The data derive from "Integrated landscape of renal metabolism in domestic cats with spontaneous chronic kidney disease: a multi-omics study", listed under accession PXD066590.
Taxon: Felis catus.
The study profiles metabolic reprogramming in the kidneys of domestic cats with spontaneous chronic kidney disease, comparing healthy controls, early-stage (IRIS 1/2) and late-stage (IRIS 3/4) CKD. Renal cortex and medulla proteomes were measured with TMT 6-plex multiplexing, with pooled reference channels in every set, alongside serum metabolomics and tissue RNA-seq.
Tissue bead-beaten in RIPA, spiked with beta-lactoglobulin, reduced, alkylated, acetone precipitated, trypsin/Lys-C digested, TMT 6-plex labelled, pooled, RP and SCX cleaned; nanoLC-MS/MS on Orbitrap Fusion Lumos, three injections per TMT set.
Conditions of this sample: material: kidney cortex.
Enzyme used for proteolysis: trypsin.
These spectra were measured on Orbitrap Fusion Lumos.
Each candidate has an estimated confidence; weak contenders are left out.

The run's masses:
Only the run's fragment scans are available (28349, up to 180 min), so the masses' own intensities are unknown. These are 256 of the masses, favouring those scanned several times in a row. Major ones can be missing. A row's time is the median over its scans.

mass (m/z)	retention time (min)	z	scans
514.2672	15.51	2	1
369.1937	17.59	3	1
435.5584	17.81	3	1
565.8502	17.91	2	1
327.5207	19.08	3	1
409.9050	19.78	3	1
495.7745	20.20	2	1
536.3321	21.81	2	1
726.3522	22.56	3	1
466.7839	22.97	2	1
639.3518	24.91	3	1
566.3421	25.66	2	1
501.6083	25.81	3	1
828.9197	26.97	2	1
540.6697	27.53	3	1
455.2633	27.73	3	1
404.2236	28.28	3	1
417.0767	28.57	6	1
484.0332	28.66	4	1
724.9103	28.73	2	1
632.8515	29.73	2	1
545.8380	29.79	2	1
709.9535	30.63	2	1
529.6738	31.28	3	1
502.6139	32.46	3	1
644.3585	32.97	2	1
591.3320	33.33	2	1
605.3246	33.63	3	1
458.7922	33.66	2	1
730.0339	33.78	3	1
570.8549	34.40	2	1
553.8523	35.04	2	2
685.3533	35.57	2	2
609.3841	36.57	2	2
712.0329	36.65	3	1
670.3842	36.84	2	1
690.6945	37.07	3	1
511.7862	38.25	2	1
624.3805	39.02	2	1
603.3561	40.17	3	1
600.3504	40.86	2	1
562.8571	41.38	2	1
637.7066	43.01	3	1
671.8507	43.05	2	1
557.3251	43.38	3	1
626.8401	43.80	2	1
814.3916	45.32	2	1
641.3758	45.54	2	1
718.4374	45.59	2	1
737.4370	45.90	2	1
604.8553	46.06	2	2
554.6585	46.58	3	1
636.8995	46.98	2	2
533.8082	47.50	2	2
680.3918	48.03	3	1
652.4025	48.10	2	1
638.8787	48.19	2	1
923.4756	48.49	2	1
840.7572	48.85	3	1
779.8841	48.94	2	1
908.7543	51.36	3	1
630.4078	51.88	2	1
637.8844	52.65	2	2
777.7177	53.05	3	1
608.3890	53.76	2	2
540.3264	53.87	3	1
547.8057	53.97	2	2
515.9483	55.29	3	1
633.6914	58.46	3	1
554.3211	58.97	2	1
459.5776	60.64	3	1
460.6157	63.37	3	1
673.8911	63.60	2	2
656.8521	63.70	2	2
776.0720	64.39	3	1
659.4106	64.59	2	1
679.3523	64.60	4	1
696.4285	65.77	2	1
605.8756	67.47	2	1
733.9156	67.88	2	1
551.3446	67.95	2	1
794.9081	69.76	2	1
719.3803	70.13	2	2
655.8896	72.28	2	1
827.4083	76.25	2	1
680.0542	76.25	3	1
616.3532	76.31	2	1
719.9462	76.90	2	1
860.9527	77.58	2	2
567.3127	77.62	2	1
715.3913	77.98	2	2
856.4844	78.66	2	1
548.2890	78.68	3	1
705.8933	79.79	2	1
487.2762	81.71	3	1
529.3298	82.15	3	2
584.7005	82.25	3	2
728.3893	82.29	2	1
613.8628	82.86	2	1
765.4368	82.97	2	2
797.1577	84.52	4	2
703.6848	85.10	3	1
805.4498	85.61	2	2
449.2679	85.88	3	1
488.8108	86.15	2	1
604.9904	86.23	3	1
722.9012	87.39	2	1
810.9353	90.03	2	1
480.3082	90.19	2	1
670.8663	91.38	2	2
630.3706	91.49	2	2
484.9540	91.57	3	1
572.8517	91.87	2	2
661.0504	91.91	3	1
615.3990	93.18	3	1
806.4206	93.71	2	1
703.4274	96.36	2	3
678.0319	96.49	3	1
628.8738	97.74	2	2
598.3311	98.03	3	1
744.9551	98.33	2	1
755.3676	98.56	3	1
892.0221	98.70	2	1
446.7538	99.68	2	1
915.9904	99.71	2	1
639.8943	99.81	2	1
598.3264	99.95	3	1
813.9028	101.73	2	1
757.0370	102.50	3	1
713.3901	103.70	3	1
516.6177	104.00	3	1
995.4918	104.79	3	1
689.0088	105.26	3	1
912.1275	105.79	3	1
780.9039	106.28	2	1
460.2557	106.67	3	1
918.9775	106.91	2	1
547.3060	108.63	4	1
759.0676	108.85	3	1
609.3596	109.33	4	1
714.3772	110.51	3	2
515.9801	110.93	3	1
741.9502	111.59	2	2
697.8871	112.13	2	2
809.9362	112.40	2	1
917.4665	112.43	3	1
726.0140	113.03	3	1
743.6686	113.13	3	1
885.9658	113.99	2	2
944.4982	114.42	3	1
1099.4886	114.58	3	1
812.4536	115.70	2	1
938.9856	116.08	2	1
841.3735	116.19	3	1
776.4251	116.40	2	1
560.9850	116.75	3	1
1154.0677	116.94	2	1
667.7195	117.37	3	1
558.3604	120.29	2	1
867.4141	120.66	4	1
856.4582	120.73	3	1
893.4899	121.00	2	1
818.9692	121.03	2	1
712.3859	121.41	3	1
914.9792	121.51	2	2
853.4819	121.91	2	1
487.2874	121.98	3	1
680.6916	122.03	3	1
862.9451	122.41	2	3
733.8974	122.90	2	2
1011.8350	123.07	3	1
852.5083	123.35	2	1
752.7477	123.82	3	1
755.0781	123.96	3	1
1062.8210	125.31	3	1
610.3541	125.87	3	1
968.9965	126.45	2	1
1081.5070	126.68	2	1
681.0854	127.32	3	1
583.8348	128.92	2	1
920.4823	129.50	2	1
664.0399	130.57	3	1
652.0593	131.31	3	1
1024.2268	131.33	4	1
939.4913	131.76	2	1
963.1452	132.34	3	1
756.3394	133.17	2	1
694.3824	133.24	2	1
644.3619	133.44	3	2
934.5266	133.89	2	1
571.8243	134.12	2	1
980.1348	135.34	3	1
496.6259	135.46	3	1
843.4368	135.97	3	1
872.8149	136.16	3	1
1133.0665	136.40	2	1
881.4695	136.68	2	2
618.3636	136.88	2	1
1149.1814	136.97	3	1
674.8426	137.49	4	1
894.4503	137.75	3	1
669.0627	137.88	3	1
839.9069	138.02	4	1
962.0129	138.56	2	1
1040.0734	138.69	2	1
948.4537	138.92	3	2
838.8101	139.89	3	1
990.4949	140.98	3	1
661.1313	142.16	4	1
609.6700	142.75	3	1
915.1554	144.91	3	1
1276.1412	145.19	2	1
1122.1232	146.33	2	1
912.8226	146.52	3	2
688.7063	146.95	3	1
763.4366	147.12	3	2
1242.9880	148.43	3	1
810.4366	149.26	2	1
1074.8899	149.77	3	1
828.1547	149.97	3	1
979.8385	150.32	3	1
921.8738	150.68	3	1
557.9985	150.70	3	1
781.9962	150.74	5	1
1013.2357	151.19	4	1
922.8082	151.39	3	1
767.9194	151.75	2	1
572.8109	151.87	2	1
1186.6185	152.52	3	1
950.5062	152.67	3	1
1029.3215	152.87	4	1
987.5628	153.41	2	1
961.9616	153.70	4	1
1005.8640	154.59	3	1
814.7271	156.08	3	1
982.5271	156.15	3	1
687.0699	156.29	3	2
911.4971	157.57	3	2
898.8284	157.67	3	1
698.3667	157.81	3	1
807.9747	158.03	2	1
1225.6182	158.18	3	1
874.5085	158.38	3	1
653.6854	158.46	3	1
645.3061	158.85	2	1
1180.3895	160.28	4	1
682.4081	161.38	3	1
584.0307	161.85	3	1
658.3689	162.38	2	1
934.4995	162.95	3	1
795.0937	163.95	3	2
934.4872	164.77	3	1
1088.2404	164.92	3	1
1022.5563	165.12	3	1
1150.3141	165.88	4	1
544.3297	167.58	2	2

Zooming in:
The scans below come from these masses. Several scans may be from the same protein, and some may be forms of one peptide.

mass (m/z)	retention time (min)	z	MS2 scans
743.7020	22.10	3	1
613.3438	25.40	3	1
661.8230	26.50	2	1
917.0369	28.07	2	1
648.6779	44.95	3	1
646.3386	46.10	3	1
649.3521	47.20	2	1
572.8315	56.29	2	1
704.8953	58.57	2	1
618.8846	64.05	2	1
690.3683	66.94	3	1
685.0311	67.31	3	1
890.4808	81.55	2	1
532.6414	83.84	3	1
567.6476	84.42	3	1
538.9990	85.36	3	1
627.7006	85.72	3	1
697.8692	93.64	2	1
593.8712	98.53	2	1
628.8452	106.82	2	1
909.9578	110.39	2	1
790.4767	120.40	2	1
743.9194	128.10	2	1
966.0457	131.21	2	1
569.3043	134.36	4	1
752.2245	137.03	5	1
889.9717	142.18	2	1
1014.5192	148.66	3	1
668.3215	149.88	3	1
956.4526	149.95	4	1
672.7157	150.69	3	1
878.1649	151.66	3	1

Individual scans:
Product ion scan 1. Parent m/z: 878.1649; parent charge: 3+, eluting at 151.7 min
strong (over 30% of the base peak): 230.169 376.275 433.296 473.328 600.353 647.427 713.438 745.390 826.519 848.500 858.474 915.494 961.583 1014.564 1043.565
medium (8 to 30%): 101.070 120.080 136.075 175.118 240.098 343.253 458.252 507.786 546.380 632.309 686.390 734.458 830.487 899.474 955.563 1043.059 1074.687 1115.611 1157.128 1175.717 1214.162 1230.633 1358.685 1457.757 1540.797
Rank 1: (+229.16)-GTDELLGVTDQVTIINSTLGK(+229.16)
Chance of being right: 0.99
Protein: Aminotransferase class I/classII large domain-containing protein (GCAT, A0ABI8A3Y7)
Peak annotations: 376.275 (y1) | 433.296 (y2) | 546.380 (y3) | 647.427 (y4) | 734.458 (y5) | 848.500 (y6) | 961.583 (y7) | 1175.717 (y9) | 632.309 (b4) | 745.390 (b5) | 858.474 (b6) | 915.494 (b7) | 1014.564 (b8) | 1115.611 (b9) | 1230.633 (b10) | 1358.685 (b11) | 1457.757 (b12) | 830.487 (y6-H2O) | 1540.797 (b13-H2O) | 101.070 (imm(Q)) | 230.169 (whole tag)

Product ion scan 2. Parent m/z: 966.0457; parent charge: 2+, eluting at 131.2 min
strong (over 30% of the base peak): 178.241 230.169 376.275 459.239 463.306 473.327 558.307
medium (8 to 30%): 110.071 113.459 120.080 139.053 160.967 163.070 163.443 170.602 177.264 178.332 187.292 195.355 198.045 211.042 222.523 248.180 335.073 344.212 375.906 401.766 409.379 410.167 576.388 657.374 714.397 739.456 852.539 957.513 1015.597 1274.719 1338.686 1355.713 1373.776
Rank 1: (+229.16)-NDVVGTTYLYLSK(+229.16)
Chance of being right: 0.99
Protein: C2 domain-containing protein (MYOF, A0ABI7XJ63)
Peak annotations: 376.275 (y1) | 463.306 (y2) | 576.388 (y3) | 739.456 (y4) | 852.539 (y5) | 1015.597 (y6) | 1274.719 (y9) | 1373.776 (y10) | 344.212 (b1) | 459.239 (b2) | 558.307 (b3) | 657.374 (b4) | 714.397 (b5) | 1355.713 (b10) | 1338.686 (b10-NH3) | 230.169 (whole tag)

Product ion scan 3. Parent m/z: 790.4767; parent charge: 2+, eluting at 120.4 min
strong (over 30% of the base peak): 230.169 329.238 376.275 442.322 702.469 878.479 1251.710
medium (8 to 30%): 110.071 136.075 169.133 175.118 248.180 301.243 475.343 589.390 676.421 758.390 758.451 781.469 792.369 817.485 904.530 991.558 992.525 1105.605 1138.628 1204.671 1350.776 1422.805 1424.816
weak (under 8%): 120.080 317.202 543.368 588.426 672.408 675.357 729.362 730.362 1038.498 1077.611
Rank 1: (+229.16)-VLFSSN(+0.98)GGIVK(+229.16)
Chance of being right: 0.99
Protein: Polypyrimidine tract-binding protein 1 (PTBP1, A0ABI8A5M5)
Peak annotations: 376.275 (y1) | 475.343 (y2) | 588.426 (y3) | 702.469 (y5) | 904.530 (y7) | 991.558 (y8) | 1138.628 (y9) | 1251.710 (y10) | 329.238 (b1) | 442.322 (b2) | 589.390 (b3) | 676.421 (b4) | 878.479 (b6) | 992.525 (b8) | 1105.605 (b9) | 1204.671 (b10) | 301.243 (a1) | 1077.611 (a9) | 781.469 (precursor-H2O++) | 120.080 (imm(F)) | 230.169 (whole tag)

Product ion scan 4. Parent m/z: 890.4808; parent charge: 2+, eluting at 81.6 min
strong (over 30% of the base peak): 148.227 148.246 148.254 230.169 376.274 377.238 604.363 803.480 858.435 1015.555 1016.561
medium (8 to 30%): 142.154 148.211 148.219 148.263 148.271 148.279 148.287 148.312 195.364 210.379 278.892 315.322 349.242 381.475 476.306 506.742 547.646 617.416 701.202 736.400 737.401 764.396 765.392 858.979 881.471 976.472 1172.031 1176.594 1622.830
Rank 1: unassigned
Seems to contain ions of: (+229.16)-FVQC(+57.02)PDGELQK(+229.16)/2 at m/z 889.98, with 376.274 (y1) | 476.306 (b2) | 604.363 (b3) | 617.416 (y3) | 764.396 (b4) | 803.480 (y5) | 976.472 (b6) | 1015.555 (y7)

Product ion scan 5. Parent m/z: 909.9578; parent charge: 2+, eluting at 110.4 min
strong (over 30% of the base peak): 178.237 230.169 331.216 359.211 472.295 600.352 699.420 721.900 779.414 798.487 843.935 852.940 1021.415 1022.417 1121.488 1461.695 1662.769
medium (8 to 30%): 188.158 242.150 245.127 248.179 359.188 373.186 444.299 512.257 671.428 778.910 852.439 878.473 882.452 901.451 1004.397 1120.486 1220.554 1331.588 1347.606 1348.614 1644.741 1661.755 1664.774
Rank 1: (+229.16)-EIQVVPFQRDDED
Chance of being right: 0.99
Protein: Inositol-1-monophosphatase (IMPA1, A0ABI7W7E2)
Peak annotations: 1021.415 (y8) | 1120.486 (y9) | 1347.606 (y11) | 359.211 (b1) | 472.295 (b2) | 600.352 (b3) | 699.420 (b4) | 798.487 (b5) | 778.910 (b11++) | 1004.397 (y8-NH3) | 331.216 (a1) | 444.299 (a2) | 671.428 (a4) | 242.150 (int. IQ) | 245.127 (int. PF) | 373.186 (int. PFQ) | 230.169 (whole tag) | 1022.417 (y8 isotope)

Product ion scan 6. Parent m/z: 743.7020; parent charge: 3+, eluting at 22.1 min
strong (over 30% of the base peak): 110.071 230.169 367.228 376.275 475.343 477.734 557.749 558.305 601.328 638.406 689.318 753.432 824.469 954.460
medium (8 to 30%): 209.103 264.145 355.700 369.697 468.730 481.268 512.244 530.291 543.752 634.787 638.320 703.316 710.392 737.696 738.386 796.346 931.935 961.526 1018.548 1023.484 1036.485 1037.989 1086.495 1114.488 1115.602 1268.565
Rank 1: (+229.16)-HYAHTDC(+57.02)PGHADYVK(+229.16)
Chance of being right: 0.99
Protein: Elongation factor Tu (TUFM, A0ABI7Z494)
Peak annotations: 376.275 (y1) | 475.343 (y2) | 638.406 (y3) | 753.432 (y4) | 824.469 (y5) | 961.526 (y6) | 481.268 (y6++) | 1018.548 (y7) | 1115.602 (y8) | 558.305 (y8++) | 638.320 (y9++) | 931.935 (y14++) | 367.228 (b1) | 530.291 (b2) | 601.328 (b3) | 738.386 (b4) | 369.697 (b4++) | 954.460 (b6) | 477.734 (b6++) | 1114.488 (b7) | 557.749 (b7++) | 1268.565 (b9) | 634.787 (b9++) | 703.316 (b10++) | 796.346 (b12++) | 468.730 (b6-H2O++) | 710.392 (a4) | 1086.495 (a7) | 737.696 (precursor-H2O+++) | 209.103 (int. AH) | 110.071 (imm(H)) | 230.169 (whole tag)

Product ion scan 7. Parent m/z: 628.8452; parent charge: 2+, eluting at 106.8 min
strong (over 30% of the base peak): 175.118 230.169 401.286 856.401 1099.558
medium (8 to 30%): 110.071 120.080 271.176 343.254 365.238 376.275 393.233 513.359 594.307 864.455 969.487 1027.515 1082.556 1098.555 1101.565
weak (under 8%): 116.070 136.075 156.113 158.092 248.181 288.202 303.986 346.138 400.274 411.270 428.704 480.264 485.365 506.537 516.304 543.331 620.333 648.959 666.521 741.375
Rank 1: (+229.16)-YSNFDILR
Chance of being right: 0.99
Protein: Neprilysin (MME, A0ABI7WS94)
Peak annotations: 175.118 (y1) | 288.202 (y2) | 401.286 (y3) | 864.455 (y7) | 393.233 (b1) | 480.264 (b2) | 594.307 (b3) | 741.375 (b4) | 856.401 (b5) | 969.487 (b6) | 158.092 (y1-NH3) | 271.176 (y2-NH3) | 365.238 (a1) | 620.333 (precursor-NH3++) | 120.080 (imm(F)) | 136.075 (imm(Y)) | 230.169 (whole tag)

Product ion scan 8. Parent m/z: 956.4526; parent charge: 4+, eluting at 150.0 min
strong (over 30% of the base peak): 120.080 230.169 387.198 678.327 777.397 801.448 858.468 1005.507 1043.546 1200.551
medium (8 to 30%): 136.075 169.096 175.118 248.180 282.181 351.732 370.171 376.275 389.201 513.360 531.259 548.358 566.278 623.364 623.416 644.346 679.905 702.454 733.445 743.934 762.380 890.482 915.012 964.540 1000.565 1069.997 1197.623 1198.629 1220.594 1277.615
Rank 1: (+229.16)-DGEFVLDSGAGFGAADAGRDPDC(+57.02)GAAAPALFLDPDR
Chance of being right: 0.90
Protein: Protein amnionless (AMN, A0ABI7X4M4)
Peak annotations: 175.118 (y1) | 387.198 (y3) | 762.380 (y6) | 1043.546 (y9) | 531.259 (b3) | 678.327 (b4) | 777.397 (b5) | 890.482 (b6) | 1005.507 (b7) | 1220.594 (b10) | 1277.615 (b11) | 370.171 (y3-NH3) | 169.096 (int. AP) | 282.181 (int. PAL) | 120.080 (imm(F)) | 230.169 (whole tag)

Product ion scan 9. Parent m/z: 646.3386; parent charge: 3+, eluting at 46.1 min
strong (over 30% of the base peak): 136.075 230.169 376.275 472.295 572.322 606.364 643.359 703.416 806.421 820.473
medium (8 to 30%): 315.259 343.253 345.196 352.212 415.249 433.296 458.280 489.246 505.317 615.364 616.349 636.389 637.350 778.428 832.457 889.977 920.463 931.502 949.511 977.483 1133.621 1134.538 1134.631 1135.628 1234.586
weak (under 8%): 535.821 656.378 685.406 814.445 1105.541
Rank 1: (+229.16)-DINAYNGQEPTEK(+229.16)
Chance of being right: 0.99
Protein: Peroxiredoxin-6 (PRDX6, A0ABI7WE97)
Peak annotations: 376.275 (y1) | 505.317 (y2) | 606.364 (y3) | 703.416 (y4) | 352.212 (y4++) | 832.457 (y5) | 345.196 (b1) | 458.280 (b2) | 572.322 (b3) | 643.359 (b4) | 806.421 (b5) | 920.463 (b6) | 977.483 (b7) | 1105.541 (b8) | 1234.586 (b9) | 685.406 (y4-H2O) | 814.445 (y5-H2O) | 615.364 (a4) | 778.428 (a5) | 136.075 (imm(Y)) | 230.169 (whole tag)

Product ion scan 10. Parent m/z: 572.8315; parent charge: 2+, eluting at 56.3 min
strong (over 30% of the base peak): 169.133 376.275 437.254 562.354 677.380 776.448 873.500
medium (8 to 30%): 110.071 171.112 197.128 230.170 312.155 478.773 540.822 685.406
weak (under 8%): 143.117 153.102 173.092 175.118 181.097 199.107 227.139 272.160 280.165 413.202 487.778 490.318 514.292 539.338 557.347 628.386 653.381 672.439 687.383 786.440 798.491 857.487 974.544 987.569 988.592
Rank 1: VATPVDWK(+229.16)
Chance of being right: 0.99
Protein: Peroxiredoxin-6 (PRDX6, A0ABI7WE97)
Peak annotations: 376.275 (y1) | 562.354 (y2) | 677.380 (y3) | 776.448 (y4) | 873.500 (y5) | 437.254 (y5++) | 974.544 (y6) | 487.778 (y6++) | 171.112 (b2) | 272.160 (b3) | 478.773 (y6-H2O++) | 514.292 (y7-H2O++) | 153.102 (b2-H2O) | 143.117 (a2) | 169.133 (int. PV-CO) | 173.092 (int. AT) | 181.097 (int. TP-H2O) | 197.128 (int. PV) | 199.107 (int. TP) | 312.155 (int. PVD) | 413.202 (int. TPVD) | 230.170 (whole tag)

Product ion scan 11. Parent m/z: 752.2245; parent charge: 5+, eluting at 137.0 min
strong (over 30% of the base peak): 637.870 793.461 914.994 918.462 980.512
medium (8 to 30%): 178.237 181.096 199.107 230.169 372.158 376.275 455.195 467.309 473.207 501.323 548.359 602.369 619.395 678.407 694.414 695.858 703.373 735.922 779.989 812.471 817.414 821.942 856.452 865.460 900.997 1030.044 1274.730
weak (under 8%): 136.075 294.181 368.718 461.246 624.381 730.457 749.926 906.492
Rank 1: (+229.16)-VATPVDWK(+229.16)DGDSVMVLPTIPEDEAK(+229.16)K(+229.16)
Chance of being right: 0.99
Protein: Peroxiredoxin-6 (PRDX6, A0ABI7WE97)
Peak annotations: 376.275 (y1) | 467.309 (y4++) | 1274.730 (y7) | 637.870 (y7++) | 694.414 (y8++) | 793.461 (y10++) | 501.323 (b3) | 812.471 (b6) | 678.407 (b8++) | 735.922 (b9++) | 821.942 (b11++) | 865.460 (b12++) | 914.994 (b13++) | 980.512 (b14++) | 1030.044 (b15++) | 856.452 (b12-H2O++) | 181.096 (int. TP-H2O) | 199.107 (int. TP) | 230.169 (whole tag)

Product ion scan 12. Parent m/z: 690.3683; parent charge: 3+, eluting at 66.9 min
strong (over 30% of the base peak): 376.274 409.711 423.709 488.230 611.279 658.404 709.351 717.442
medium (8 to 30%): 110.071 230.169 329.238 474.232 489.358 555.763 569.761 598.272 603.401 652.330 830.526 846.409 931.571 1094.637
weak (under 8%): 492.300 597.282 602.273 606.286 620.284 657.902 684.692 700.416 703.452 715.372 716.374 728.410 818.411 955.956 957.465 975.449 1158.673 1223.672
Rank 1: (+229.16)-VYC(+57.02)GHEYTINNLK(+229.16)
Chance of being right: 0.99
Protein: Hydroxyacylglutathione hydrolase, mitochondrial (IGFALS, A0ABI7WDT4)
Peak annotations: 376.274 (y1) | 489.358 (y2) | 603.401 (y3) | 717.442 (y4) | 830.526 (y5) | 931.571 (y6) | 1094.637 (y7) | 1223.672 (y8) | 329.238 (b1) | 492.300 (b2) | 652.330 (b3) | 709.351 (b4) | 846.409 (b5) | 423.709 (b5++) | 975.449 (b6) | 488.230 (b6++) | 569.761 (b7++) | 620.284 (b8++) | 700.416 (y4-NH3) | 611.279 (b8-H2O++) | 818.411 (a5) | 684.692 (precursor-NH3+++) | 110.071 (imm(H)) | 230.169 (whole tag)

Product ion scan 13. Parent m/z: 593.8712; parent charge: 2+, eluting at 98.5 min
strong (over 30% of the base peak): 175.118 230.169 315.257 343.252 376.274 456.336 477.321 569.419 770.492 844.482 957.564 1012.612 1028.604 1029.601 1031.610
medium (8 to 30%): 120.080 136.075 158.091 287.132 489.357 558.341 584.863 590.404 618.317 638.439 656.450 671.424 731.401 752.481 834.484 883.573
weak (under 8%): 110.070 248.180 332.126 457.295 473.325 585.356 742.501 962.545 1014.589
Rank 1: (+229.16)-IILSNLER
Chance of being right: 0.99
Protein: Inositol-1-monophosphatase (IMPA1, A0ABI7W7E2)
Peak annotations: 175.118 (y1) | 618.317 (y5) | 731.401 (y6) | 844.482 (y7) | 343.252 (b1) | 456.336 (b2) | 569.419 (b3) | 656.450 (b4) | 770.492 (b5) | 883.573 (b6) | 1012.612 (b7) | 158.091 (y1-NH3) | 287.132 (y2-NH3) | 638.439 (b4-H2O) | 752.481 (b5-H2O) | 315.257 (a1) | 742.501 (a5) | 584.863 (precursor-H2O++) | 585.356 (precursor-NH3++) | 230.169 (whole tag)

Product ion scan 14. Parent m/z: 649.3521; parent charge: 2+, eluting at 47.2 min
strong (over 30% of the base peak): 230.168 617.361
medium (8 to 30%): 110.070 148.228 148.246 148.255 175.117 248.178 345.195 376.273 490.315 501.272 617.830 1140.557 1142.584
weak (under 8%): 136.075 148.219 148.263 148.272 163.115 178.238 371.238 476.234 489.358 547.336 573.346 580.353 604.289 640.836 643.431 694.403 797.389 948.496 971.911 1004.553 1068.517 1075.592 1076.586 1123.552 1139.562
Rank 1: (+229.16)-DMQFGNK(+229.16)
Chance of being right: 0.99
Protein: Decaprenyl diphosphate synthase subunit 2 (PDSS2, A0ABI7VVL9)
Peak annotations: 376.273 (y1) | 490.315 (y2) | 547.336 (y3) | 694.403 (y4) | 345.195 (b1) | 476.234 (b2) | 604.289 (b3) | 640.836 (precursor-NH3++) | 230.168 (whole tag)

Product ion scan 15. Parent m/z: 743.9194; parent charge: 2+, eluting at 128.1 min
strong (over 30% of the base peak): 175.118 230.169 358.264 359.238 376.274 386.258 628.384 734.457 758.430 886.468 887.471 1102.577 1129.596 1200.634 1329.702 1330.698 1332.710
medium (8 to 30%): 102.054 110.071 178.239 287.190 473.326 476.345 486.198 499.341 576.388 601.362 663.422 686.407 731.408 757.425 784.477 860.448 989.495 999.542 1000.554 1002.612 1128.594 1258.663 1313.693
Rank 1: (+229.16)-GVLEEELEAIR
Chance of being right: 0.99
Protein: Aminotransferase class I/classII large domain-containing protein (GCAT, A0ABI8A3Y7)
Peak annotations: 175.118 (y1) | 359.238 (y3) | 601.362 (y5) | 1200.634 (y10) | 287.190 (b1) | 386.258 (b2) | 499.341 (b3) | 628.384 (b4) | 757.425 (b5) | 886.468 (b6) | 999.542 (b7) | 1128.594 (b8) | 358.264 (a2) | 102.054 (imm(E)) | 230.169 (whole tag)

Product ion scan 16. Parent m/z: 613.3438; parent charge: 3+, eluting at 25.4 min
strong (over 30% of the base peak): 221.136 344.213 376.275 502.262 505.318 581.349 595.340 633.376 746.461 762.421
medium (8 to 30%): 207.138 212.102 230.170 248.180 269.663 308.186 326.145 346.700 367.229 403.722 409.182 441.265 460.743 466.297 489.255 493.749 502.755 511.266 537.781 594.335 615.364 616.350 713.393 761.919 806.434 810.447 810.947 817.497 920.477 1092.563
Rank 1: (+229.16)-HVEPNNTAIQEK(+229.16)
Chance of being right: 0.99
Protein: Hydroxyacylglutathione hydrolase, mitochondrial (IGFALS, A0ABI7WDT4)
Peak annotations: 376.275 (y1) | 505.318 (y2) | 633.376 (y3) | 746.461 (y4) | 817.497 (y5) | 367.229 (b1) | 466.297 (b2) | 595.340 (b3) | 346.700 (b4++) | 806.434 (b5) | 403.722 (b5++) | 920.477 (b6) | 460.743 (b6++) | 511.266 (b7++) | 1092.563 (b8) | 615.364 (y3-H2O) | 616.350 (y3-NH3) | 308.186 (y3-H2O++) | 502.262 (b7-H2O++) | 502.755 (b7-NH3++) | 537.781 (b8-H2O++) | 212.102 (int. PN) | 326.145 (int. PNN) | 230.170 (whole tag)

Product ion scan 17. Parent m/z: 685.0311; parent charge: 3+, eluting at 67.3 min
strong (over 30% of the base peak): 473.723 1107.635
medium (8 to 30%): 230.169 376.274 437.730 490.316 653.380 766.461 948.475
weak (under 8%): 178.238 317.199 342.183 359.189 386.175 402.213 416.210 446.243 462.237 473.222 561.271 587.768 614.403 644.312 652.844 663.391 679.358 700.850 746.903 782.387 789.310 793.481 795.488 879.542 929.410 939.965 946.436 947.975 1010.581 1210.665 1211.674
Rank 1: (+229.16)-SEDRNDPMLLYNK(+229.16)
Chance of being right: 0.99
Protein: Neprilysin (MME, A0ABI7WS94)
Peak annotations: 376.274 (y1) | 490.316 (y2) | 653.380 (y3) | 766.461 (y4) | 879.542 (y5) | 1010.581 (y6) | 1107.635 (y7) | 746.903 (y10++) | 317.199 (b1) | 446.243 (b2) | 561.271 (b3) | 359.189 (b4++) | 416.210 (b5++) | 946.436 (b6) | 473.723 (b6++) | 587.768 (b8++) | 644.312 (b9++) | 700.850 (b10++) | 782.387 (b11++) | 929.410 (b6-NH3) | 679.358 (precursor-NH3+++) | 342.183 (int. PML) | 386.175 (int. DRN) | 230.169 (whole tag)

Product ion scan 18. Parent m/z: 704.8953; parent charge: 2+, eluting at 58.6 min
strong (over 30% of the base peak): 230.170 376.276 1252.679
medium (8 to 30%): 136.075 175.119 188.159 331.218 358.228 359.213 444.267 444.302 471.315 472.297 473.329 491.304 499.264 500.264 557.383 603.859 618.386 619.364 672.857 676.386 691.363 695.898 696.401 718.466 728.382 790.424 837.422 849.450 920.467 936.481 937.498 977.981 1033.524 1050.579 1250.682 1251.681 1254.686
Rank 1: (+229.16)-EIFGGNADK(+229.16)
Chance of being right: 0.99
Protein: C2 domain-containing protein (MYOF, A0ABI7XJ63)
Peak annotations: 376.276 (y1) | 491.304 (y2) | 790.424 (y6) | 937.498 (y7) | 1050.579 (y8) | 359.213 (b1) | 472.297 (b2) | 619.364 (b3) | 676.386 (b4) | 1033.524 (b8) | 920.467 (y7-NH3) | 331.218 (a1) | 444.302 (a2) | 230.170 (whole tag)

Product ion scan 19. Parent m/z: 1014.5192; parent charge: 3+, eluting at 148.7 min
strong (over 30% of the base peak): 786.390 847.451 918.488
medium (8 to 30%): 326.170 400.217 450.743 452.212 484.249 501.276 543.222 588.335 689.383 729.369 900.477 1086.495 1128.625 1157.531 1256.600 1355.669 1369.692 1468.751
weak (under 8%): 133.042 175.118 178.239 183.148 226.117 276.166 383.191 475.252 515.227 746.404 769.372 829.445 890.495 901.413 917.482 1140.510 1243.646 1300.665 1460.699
Rank 1: (+229.16)-NMITGTAPLDGC(+57.02)ILVVAANDGPMPQTR
Chance of being right: 0.99
Protein: Elongation factor Tu (TUFM, A0ABI7Z494)
Peak annotations: 175.118 (y1) | 276.166 (y2) | 501.276 (y4) | 729.369 (y6) | 786.390 (y7) | 901.413 (y8) | 1086.495 (y10) | 1157.531 (y11) | 1256.600 (y12) | 1355.669 (y13) | 1468.751 (y14) | 475.252 (b2) | 588.335 (b3) | 689.383 (b4) | 746.404 (b5) | 847.451 (b6) | 918.488 (b7) | 1128.625 (b9) | 1243.646 (b10) | 1300.665 (b11) | 1460.699 (b12) | 484.249 (y4-NH3) | 1140.510 (y11-NH3) | 829.445 (b6-H2O) | 900.477 (b7-H2O) | 890.495 (a7) | 226.117 (int. PQ) | 326.170 (int. PLD) | 383.191 (int. PLDG) | 543.222 (int. PLDGC(+57.02)) | 133.042 (imm(C(cam)))

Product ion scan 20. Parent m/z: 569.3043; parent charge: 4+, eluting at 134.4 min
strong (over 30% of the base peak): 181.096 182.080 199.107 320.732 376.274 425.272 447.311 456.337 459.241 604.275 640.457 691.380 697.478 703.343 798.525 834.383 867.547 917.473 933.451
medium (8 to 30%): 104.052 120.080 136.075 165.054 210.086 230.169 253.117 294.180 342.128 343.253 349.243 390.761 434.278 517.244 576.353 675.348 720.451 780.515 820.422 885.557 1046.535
Rank 1: (+229.16)-DGDSVMVLPTIPEDEAK(+229.16)
Chance of being right: 0.99
Protein: Peroxiredoxin-6 (PRDX6, A0ABI7WE97)
Peak annotations: 376.274 (y1) | 447.311 (y2) | 576.353 (y3) | 691.380 (y4) | 820.422 (y5) | 917.473 (y6) | 459.241 (y6++) | 517.244 (b3) | 604.275 (b4) | 703.343 (b5) | 834.383 (b6) | 933.451 (b7) | 1046.535 (b8) | 675.348 (a5) | 181.096 (int. PT-H2O) | 199.107 (int. PT) | 342.128 (int. PED) | 425.272 (int. LPTI) | 104.052 (imm(M)) | 230.169 (whole tag)

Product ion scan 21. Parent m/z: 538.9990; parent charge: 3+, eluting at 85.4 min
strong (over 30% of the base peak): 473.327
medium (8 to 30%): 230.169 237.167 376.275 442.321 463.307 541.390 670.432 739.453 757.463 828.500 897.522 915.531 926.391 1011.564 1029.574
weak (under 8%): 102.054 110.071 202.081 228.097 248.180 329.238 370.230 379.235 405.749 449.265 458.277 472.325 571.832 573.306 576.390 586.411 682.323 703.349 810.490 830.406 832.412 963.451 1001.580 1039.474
Rank 1: (+229.16)-VIVESASNIPK(+229.16)
Chance of being right: 0.99
Protein: C2 domain-containing protein (MYOF, A0ABI7XJ63)
Peak annotations: 376.275 (y1) | 473.327 (y2) | 237.167 (y2++) | 586.411 (y3) | 329.238 (b1) | 442.321 (b2) | 541.390 (b3) | 670.432 (b4) | 757.463 (b5) | 828.500 (b6) | 915.531 (b7) | 1029.574 (b8) | 739.453 (b5-H2O) | 810.490 (b6-H2O) | 897.522 (b7-H2O) | 1011.564 (b8-H2O) | 1001.580 (a8) | 202.081 (int. SN) | 102.054 (imm(E)) | 230.169 (whole tag)

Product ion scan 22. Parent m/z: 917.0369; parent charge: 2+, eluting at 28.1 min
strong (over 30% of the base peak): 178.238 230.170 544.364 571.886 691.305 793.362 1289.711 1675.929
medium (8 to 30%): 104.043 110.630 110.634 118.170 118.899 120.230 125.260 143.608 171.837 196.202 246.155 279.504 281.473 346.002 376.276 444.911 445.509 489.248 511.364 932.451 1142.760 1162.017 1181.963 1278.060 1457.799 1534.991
Rank 1: (+229.16)-GSDSDQLK(+229.16)PAK(+229.16)
Chance of being right: 0.98
Protein: Electron transfer flavoprotein-ubiquinone oxidoreductase (ETFDH, A0ABI7X8B9)
Peak annotations: 376.276 (y1) | 544.364 (y3) | 1142.760 (y6) | 571.886 (y6++) | 489.248 (b3) | 691.305 (b5) | 932.451 (b7) | 1289.711 (b8) | 1457.799 (b10) | 230.170 (whole tag)

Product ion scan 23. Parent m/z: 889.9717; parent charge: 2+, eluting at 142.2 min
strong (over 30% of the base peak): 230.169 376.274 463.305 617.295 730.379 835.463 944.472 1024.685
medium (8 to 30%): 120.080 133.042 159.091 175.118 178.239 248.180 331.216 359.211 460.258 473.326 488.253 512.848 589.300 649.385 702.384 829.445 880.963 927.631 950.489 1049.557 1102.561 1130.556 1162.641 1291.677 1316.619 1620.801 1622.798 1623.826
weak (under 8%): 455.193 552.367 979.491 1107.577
Rank 1: (+229.16)-EEEIVDWWSK(+229.16)
Chance of being right: 0.99
Protein: C2 domain-containing protein (MYOF, A0ABI7XJ63)
Peak annotations: 376.274 (y1) | 463.305 (y2) | 649.385 (y3) | 835.463 (y4) | 950.489 (y5) | 1049.557 (y6) | 1162.641 (y7) | 1291.677 (y8) | 359.211 (b1) | 488.253 (b2) | 617.295 (b3) | 730.379 (b4) | 829.445 (b5) | 944.472 (b6) | 1130.556 (b7) | 1316.619 (b8) | 331.216 (a1) | 460.258 (a2) | 589.300 (a3) | 702.384 (a4) | 1102.561 (a7) | 880.963 (precursor-H2O++) | 159.091 (imm(W)) | 230.169 (whole tag)

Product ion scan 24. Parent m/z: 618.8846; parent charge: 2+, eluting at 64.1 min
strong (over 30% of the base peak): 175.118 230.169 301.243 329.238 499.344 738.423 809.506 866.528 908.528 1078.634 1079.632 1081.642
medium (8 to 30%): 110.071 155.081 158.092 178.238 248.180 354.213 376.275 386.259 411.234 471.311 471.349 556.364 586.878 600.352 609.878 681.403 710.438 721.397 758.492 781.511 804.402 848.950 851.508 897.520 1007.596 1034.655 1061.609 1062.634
Rank 1: (+229.16)-VGLGPGVGPVR
Chance of being right: 0.99
Protein: Protein amnionless (AMN, A0ABI7X4M4)
Peak annotations: 175.118 (y1) | 681.403 (y7) | 738.423 (y8) | 851.508 (y9) | 908.528 (y10) | 329.238 (b1) | 386.259 (b2) | 499.344 (b3) | 556.364 (b4) | 710.438 (b6) | 809.506 (b7) | 866.528 (b8) | 158.092 (y1-NH3) | 354.213 (y3-NH3) | 411.234 (y4-NH3) | 721.397 (y8-NH3) | 301.243 (a1) | 471.349 (a3) | 781.511 (a7) | 609.878 (precursor-H2O++) | 155.081 (int. GP) | 230.169 (whole tag)

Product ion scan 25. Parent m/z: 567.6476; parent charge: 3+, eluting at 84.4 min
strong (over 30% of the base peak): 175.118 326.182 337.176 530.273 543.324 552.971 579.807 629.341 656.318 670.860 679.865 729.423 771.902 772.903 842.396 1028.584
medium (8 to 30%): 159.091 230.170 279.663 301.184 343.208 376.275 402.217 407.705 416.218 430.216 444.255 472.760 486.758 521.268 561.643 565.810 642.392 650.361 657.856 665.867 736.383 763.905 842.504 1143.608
Rank 1: (+229.16)-GDRDWISVVTPAR
Chance of being right: 0.99
Protein: Uromodulin (UMOD, A0ABI7Z939)
Peak annotations: 175.118 (y1) | 343.208 (y3) | 444.255 (y4) | 543.324 (y5) | 642.392 (y6) | 729.423 (y7) | 842.504 (y8) | 1028.584 (y9) | 1143.608 (y10) | 650.361 (y11++) | 402.217 (b2) | 279.663 (b3++) | 337.176 (b4++) | 430.216 (b5++) | 486.758 (b6++) | 530.273 (b7++) | 579.807 (b8++) | 629.341 (b9++) | 679.865 (b10++) | 763.905 (b12++) | 326.182 (y3-NH3) | 656.318 (b4-NH3) | 842.396 (b5-NH3) | 521.268 (b7-H2O++) | 670.860 (b10-H2O++) | 561.643 (precursor-H2O+++) | 159.091 (imm(W)) | 230.170 (whole tag)

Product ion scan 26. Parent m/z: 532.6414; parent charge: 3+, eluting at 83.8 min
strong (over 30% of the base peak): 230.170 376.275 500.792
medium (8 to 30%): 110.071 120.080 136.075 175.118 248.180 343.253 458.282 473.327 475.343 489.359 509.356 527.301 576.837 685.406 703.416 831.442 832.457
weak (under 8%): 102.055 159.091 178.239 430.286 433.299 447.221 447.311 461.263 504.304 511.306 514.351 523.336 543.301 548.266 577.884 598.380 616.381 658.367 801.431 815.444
Rank 1: unassigned

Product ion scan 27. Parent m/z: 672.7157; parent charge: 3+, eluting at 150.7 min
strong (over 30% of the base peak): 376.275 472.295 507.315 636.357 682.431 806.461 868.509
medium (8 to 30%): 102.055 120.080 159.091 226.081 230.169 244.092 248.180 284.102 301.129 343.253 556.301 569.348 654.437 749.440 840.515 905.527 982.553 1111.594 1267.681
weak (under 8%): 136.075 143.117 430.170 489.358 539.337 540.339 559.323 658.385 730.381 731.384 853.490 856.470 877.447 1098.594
Rank 1: (+229.16)-LEPIWNEVGLEMK(+229.16)
Chance of being right: 0.99
Protein: protein disulfide-isomerase (TMX3, A0ABI7X3V7)
Peak annotations: 376.275 (y1) | 507.315 (y2) | 636.357 (y3) | 749.440 (y4) | 806.461 (y5) | 905.527 (y6) | 343.253 (b1) | 472.295 (b2) | 569.348 (b3) | 682.431 (b4) | 868.509 (b5) | 982.553 (b6) | 1111.594 (b7) | 1267.681 (b9) | 654.437 (a4) | 840.515 (a5) | 226.081 (int. NE-H2O) | 244.092 (int. NE) | 301.129 (int. WN) | 430.170 (int. WNE) | 102.055 (imm(E)) | 159.091 (imm(W)) | 230.169 (whole tag)

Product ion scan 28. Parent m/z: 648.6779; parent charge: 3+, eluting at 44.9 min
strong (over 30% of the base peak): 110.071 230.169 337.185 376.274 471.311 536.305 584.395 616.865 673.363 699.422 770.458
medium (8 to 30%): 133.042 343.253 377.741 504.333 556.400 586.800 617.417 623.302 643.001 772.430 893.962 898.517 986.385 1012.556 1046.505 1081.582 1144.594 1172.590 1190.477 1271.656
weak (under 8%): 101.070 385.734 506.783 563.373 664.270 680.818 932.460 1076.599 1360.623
Rank 1: (+229.16)-LQIN(+0.98)AQNC(+57.02)VHC(+57.02)K(+229.16)
Chance of being right: 0.99
Protein: Electron transfer flavoprotein-ubiquinone oxidoreductase (ETFDH, A0ABI7X8B9)
Peak annotations: 376.274 (y1) | 536.305 (y2) | 673.363 (y3) | 337.185 (y3++) | 772.430 (y4) | 932.460 (y5) | 1046.505 (y6) | 623.302 (y8++) | 1360.623 (y9) | 680.818 (y9++) | 343.253 (b1) | 471.311 (b2) | 584.395 (b3) | 699.422 (b4) | 770.458 (b5) | 898.517 (b6) | 1012.556 (b7) | 1172.590 (b8) | 1271.656 (b9) | 556.400 (a3) | 1144.594 (a8) | 643.001 (precursor-NH3+++) | 101.070 (imm(Q)) | 110.071 (imm(H)) | 133.042 (imm(C(cam))) | 230.169 (whole tag)

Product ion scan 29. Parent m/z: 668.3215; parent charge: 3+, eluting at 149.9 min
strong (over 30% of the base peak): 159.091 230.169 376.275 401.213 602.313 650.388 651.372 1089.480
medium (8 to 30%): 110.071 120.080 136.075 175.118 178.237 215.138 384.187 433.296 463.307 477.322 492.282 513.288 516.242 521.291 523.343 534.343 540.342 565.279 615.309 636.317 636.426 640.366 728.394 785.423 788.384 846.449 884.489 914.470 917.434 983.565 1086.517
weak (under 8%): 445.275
Rank 1: (+229.16)-GWEWEGDWIVDPER
Chance of being right: 0.99
Protein: C2 domain-containing protein (MYOF, A0ABI7XJ63)
Peak annotations: 175.118 (y1) | 401.213 (y3) | 516.242 (y4) | 615.309 (y5) | 728.394 (y6) | 914.470 (y7) | 1086.517 (y9) | 602.313 (b3) | 788.384 (b4) | 917.434 (b5) | 1089.480 (b7) | 384.187 (y3-NH3) | 445.275 (a2) | 159.091 (imm(W)) | 230.169 (whole tag)

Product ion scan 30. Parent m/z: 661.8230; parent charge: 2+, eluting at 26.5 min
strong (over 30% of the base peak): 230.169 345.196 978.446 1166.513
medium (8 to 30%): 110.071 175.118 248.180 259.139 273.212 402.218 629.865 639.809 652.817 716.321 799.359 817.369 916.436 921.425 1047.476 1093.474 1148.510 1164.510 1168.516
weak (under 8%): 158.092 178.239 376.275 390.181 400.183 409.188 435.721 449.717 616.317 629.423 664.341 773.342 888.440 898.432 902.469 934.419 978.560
Rank 1: (+229.16)-DGPC(+57.02)GTVMTR
Chance of being right: 0.99
Protein: Uromodulin (UMOD, A0ABI7Z939)
Peak annotations: 175.118 (y1) | 664.341 (y6) | 921.425 (y8) | 978.446 (y9) | 345.196 (b1) | 402.218 (b2) | 716.321 (b5) | 817.369 (b6) | 916.436 (b7) | 1047.476 (b8) | 158.092 (y1-NH3) | 259.139 (y2-NH3) | 390.181 (y3-NH3) | 799.359 (b6-H2O) | 898.432 (b7-H2O) | 888.440 (a7) | 652.817 (precursor-H2O++) | 230.169 (whole tag)

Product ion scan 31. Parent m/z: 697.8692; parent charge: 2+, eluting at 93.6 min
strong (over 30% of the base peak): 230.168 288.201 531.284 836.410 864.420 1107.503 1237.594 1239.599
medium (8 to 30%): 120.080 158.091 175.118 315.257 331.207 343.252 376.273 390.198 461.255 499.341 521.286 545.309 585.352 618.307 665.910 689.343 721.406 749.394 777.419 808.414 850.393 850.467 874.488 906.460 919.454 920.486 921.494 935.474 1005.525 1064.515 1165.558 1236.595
Rank 1: (+229.16)-C(+57.02)VEAFVEVGR
Chance of being right: 0.99
Protein: Aminotransferase class I/classII large domain-containing protein (GCAT, A0ABI8A3Y7)
Peak annotations: 175.118 (y1) | 331.207 (y3) | 777.419 (y7) | 906.460 (y8) | 1005.525 (y9) | 390.198 (b1) | 618.307 (b3) | 689.343 (b4) | 836.410 (b5) | 935.474 (b6) | 1064.515 (b7) | 158.091 (y1-NH3) | 808.414 (a5) | 120.080 (imm(F)) | 230.168 (whole tag)

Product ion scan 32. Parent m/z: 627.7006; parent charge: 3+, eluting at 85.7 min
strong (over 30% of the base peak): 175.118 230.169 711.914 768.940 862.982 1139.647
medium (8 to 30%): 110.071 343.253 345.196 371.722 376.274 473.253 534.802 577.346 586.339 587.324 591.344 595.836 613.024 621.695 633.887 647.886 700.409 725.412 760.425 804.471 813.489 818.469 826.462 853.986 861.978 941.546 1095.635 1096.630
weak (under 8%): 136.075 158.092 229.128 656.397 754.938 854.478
Rank 1: (+229.16)-DQLRPTQLLQNVAR
Chance of being right: 0.99
Protein: C2 domain-containing protein (MYOF, A0ABI7XJ63)
Peak annotations: 175.118 (y1) | 587.324 (y5) | 700.409 (y6) | 813.489 (y7) | 941.546 (y8) | 1139.647 (y10) | 345.196 (b1) | 473.253 (b2) | 586.339 (b3) | 371.722 (b4++) | 534.802 (b7++) | 591.344 (b8++) | 647.886 (b9++) | 711.914 (b10++) | 768.940 (b11++) | 818.469 (b12++) | 853.986 (b13++) | 158.092 (y1-NH3) | 229.128 (y2-NH3) | 725.412 (b4-NH3) | 760.425 (b11-NH3++) | 621.695 (precursor-H2O+++) | 230.169 (whole tag)

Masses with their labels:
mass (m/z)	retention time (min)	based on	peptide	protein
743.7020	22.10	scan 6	(+229.16)-HYAHTDC(+57.02)PGHADYVK(+229.16)	TUFM
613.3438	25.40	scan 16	(+229.16)-HVEPNNTAIQEK(+229.16)	IGFALS
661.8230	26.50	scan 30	(+229.16)-DGPC(+57.02)GTVMTR	UMOD
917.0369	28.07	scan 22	(+229.16)-GSDSDQLK(+229.16)PAK(+229.16)	ETFDH
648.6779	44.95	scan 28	(+229.16)-LQIN(+0.98)AQNC(+57.02)VHC(+57.02)K(+229.16)	ETFDH
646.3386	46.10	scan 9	(+229.16)-DINAYNGQEPTEK(+229.16)	PRDX6
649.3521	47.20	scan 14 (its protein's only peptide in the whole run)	(+229.16)-DMQFGNK(+229.16)	PDSS2 (rests on one peptide)
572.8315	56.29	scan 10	VATPVDWK(+229.16)	PRDX6
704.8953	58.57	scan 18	(+229.16)-EIFGGNADK(+229.16)	MYOF
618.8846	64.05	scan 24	(+229.16)-VGLGPGVGPVR	AMN
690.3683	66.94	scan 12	(+229.16)-VYC(+57.02)GHEYTINNLK(+229.16)	IGFALS
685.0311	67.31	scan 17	(+229.16)-SEDRNDPMLLYNK(+229.16)	MME
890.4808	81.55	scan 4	unassigned	-
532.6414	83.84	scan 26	unassigned	-
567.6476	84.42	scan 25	(+229.16)-GDRDWISVVTPAR	UMOD
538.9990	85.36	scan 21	(+229.16)-VIVESASNIPK(+229.16)	MYOF
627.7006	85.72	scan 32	(+229.16)-DQLRPTQLLQNVAR	MYOF
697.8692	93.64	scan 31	(+229.16)-C(+57.02)VEAFVEVGR	GCAT
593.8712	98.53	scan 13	(+229.16)-IILSNLER	IMPA1
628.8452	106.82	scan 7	(+229.16)-YSNFDILR	MME
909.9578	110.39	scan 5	(+229.16)-EIQVVPFQRDDED	IMPA1
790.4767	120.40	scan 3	(+229.16)-VLFSSN(+0.98)GGIVK(+229.16)	PTBP1
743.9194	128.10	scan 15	(+229.16)-GVLEEELEAIR	GCAT
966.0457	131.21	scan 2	(+229.16)-NDVVGTTYLYLSK(+229.16)	MYOF
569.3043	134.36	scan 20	(+229.16)-DGDSVMVLPTIPEDEAK(+229.16)	PRDX6
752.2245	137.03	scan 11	(+229.16)-VATPVDWK(+229.16)DGDSVMVLPTIPEDEAK(+229.16)K(+229.16)	PRDX6
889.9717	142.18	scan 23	(+229.16)-EEEIVDWWSK(+229.16)	MYOF
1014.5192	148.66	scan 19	(+229.16)-NMITGTAPLDGC(+57.02)ILVVAANDGPMPQTR	TUFM
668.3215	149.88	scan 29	(+229.16)-GWEWEGDWIVDPER	MYOF
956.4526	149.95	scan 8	(+229.16)-DGEFVLDSGAGFGAADAGRDPDC(+57.02)GAAAPALFLDPDR	AMN
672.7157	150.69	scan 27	(+229.16)-LEPIWNEVGLEMK(+229.16)	TMX3
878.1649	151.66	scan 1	(+229.16)-GTDELLGVTDQVTIINSTLGK(+229.16)	GCAT

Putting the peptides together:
- Scans 1, 15 and 31: 3 peptides of Aminotransferase class I/classII large domain-containing protein (GCAT, A0ABI8A3Y7). These scans cover residues 29-39, 245-265 and 404-413 of its 419 residues.
- Scans 2, 18, 21, 23, 29 and 32: 6 peptides of C2 domain-containing protein (MYOF, A0ABI7XJ63). These scans cover residues 4-14, 383-391, 451-463, 904-917, 1466-1475 and 1688-1701 of its 2080 residues.
- Scans 5 and 13: 2 peptides of Inositol-1-monophosphatase (IMPA1, A0ABI7W7E2). These scans cover residues 214-221 and 305-317 of its 317 residues.
- Scans 6 and 19: 2 peptides of Elongation factor Tu (TUFM, A0ABI7Z494). These scans cover residues 392-433 of its 723 residues.
- Scans 7 and 17: 2 peptides of Neprilysin (MME, A0ABI7WS94). These scans cover residues 103-110 and 289-301 of its 749 residues.
- Scans 8 and 24: 2 peptides of Protein amnionless (AMN, A0ABI7X4M4). These scans cover residues 74-109 and 152-162 of its 449 residues.
- Scans 9, 10, 11 and 20: 4 peptides of Peroxiredoxin-6 (PRDX6, A0ABI7WE97). These scans cover residues 107-119 and 197-222 of its 246 residues.
- Scans 12 and 16: 2 peptides of Hydroxyacylglutathione hydrolase, mitochondrial (IGFALS, A0ABI7WDT4). These scans cover residues 218-230 and 234-245 of its 524 residues.
- Scans 22 and 28: 2 peptides of Electron transfer flavoprotein-ubiquinone oxidoreductase (ETFDH, A0ABI7X8B9). These scans cover residues 490-500 and 579-590 of its 617 residues.
- Scans 25 and 30: 2 peptides of Uromodulin (UMOD, A0ABI7Z939). These scans cover residues 374-396 of its 642 residues.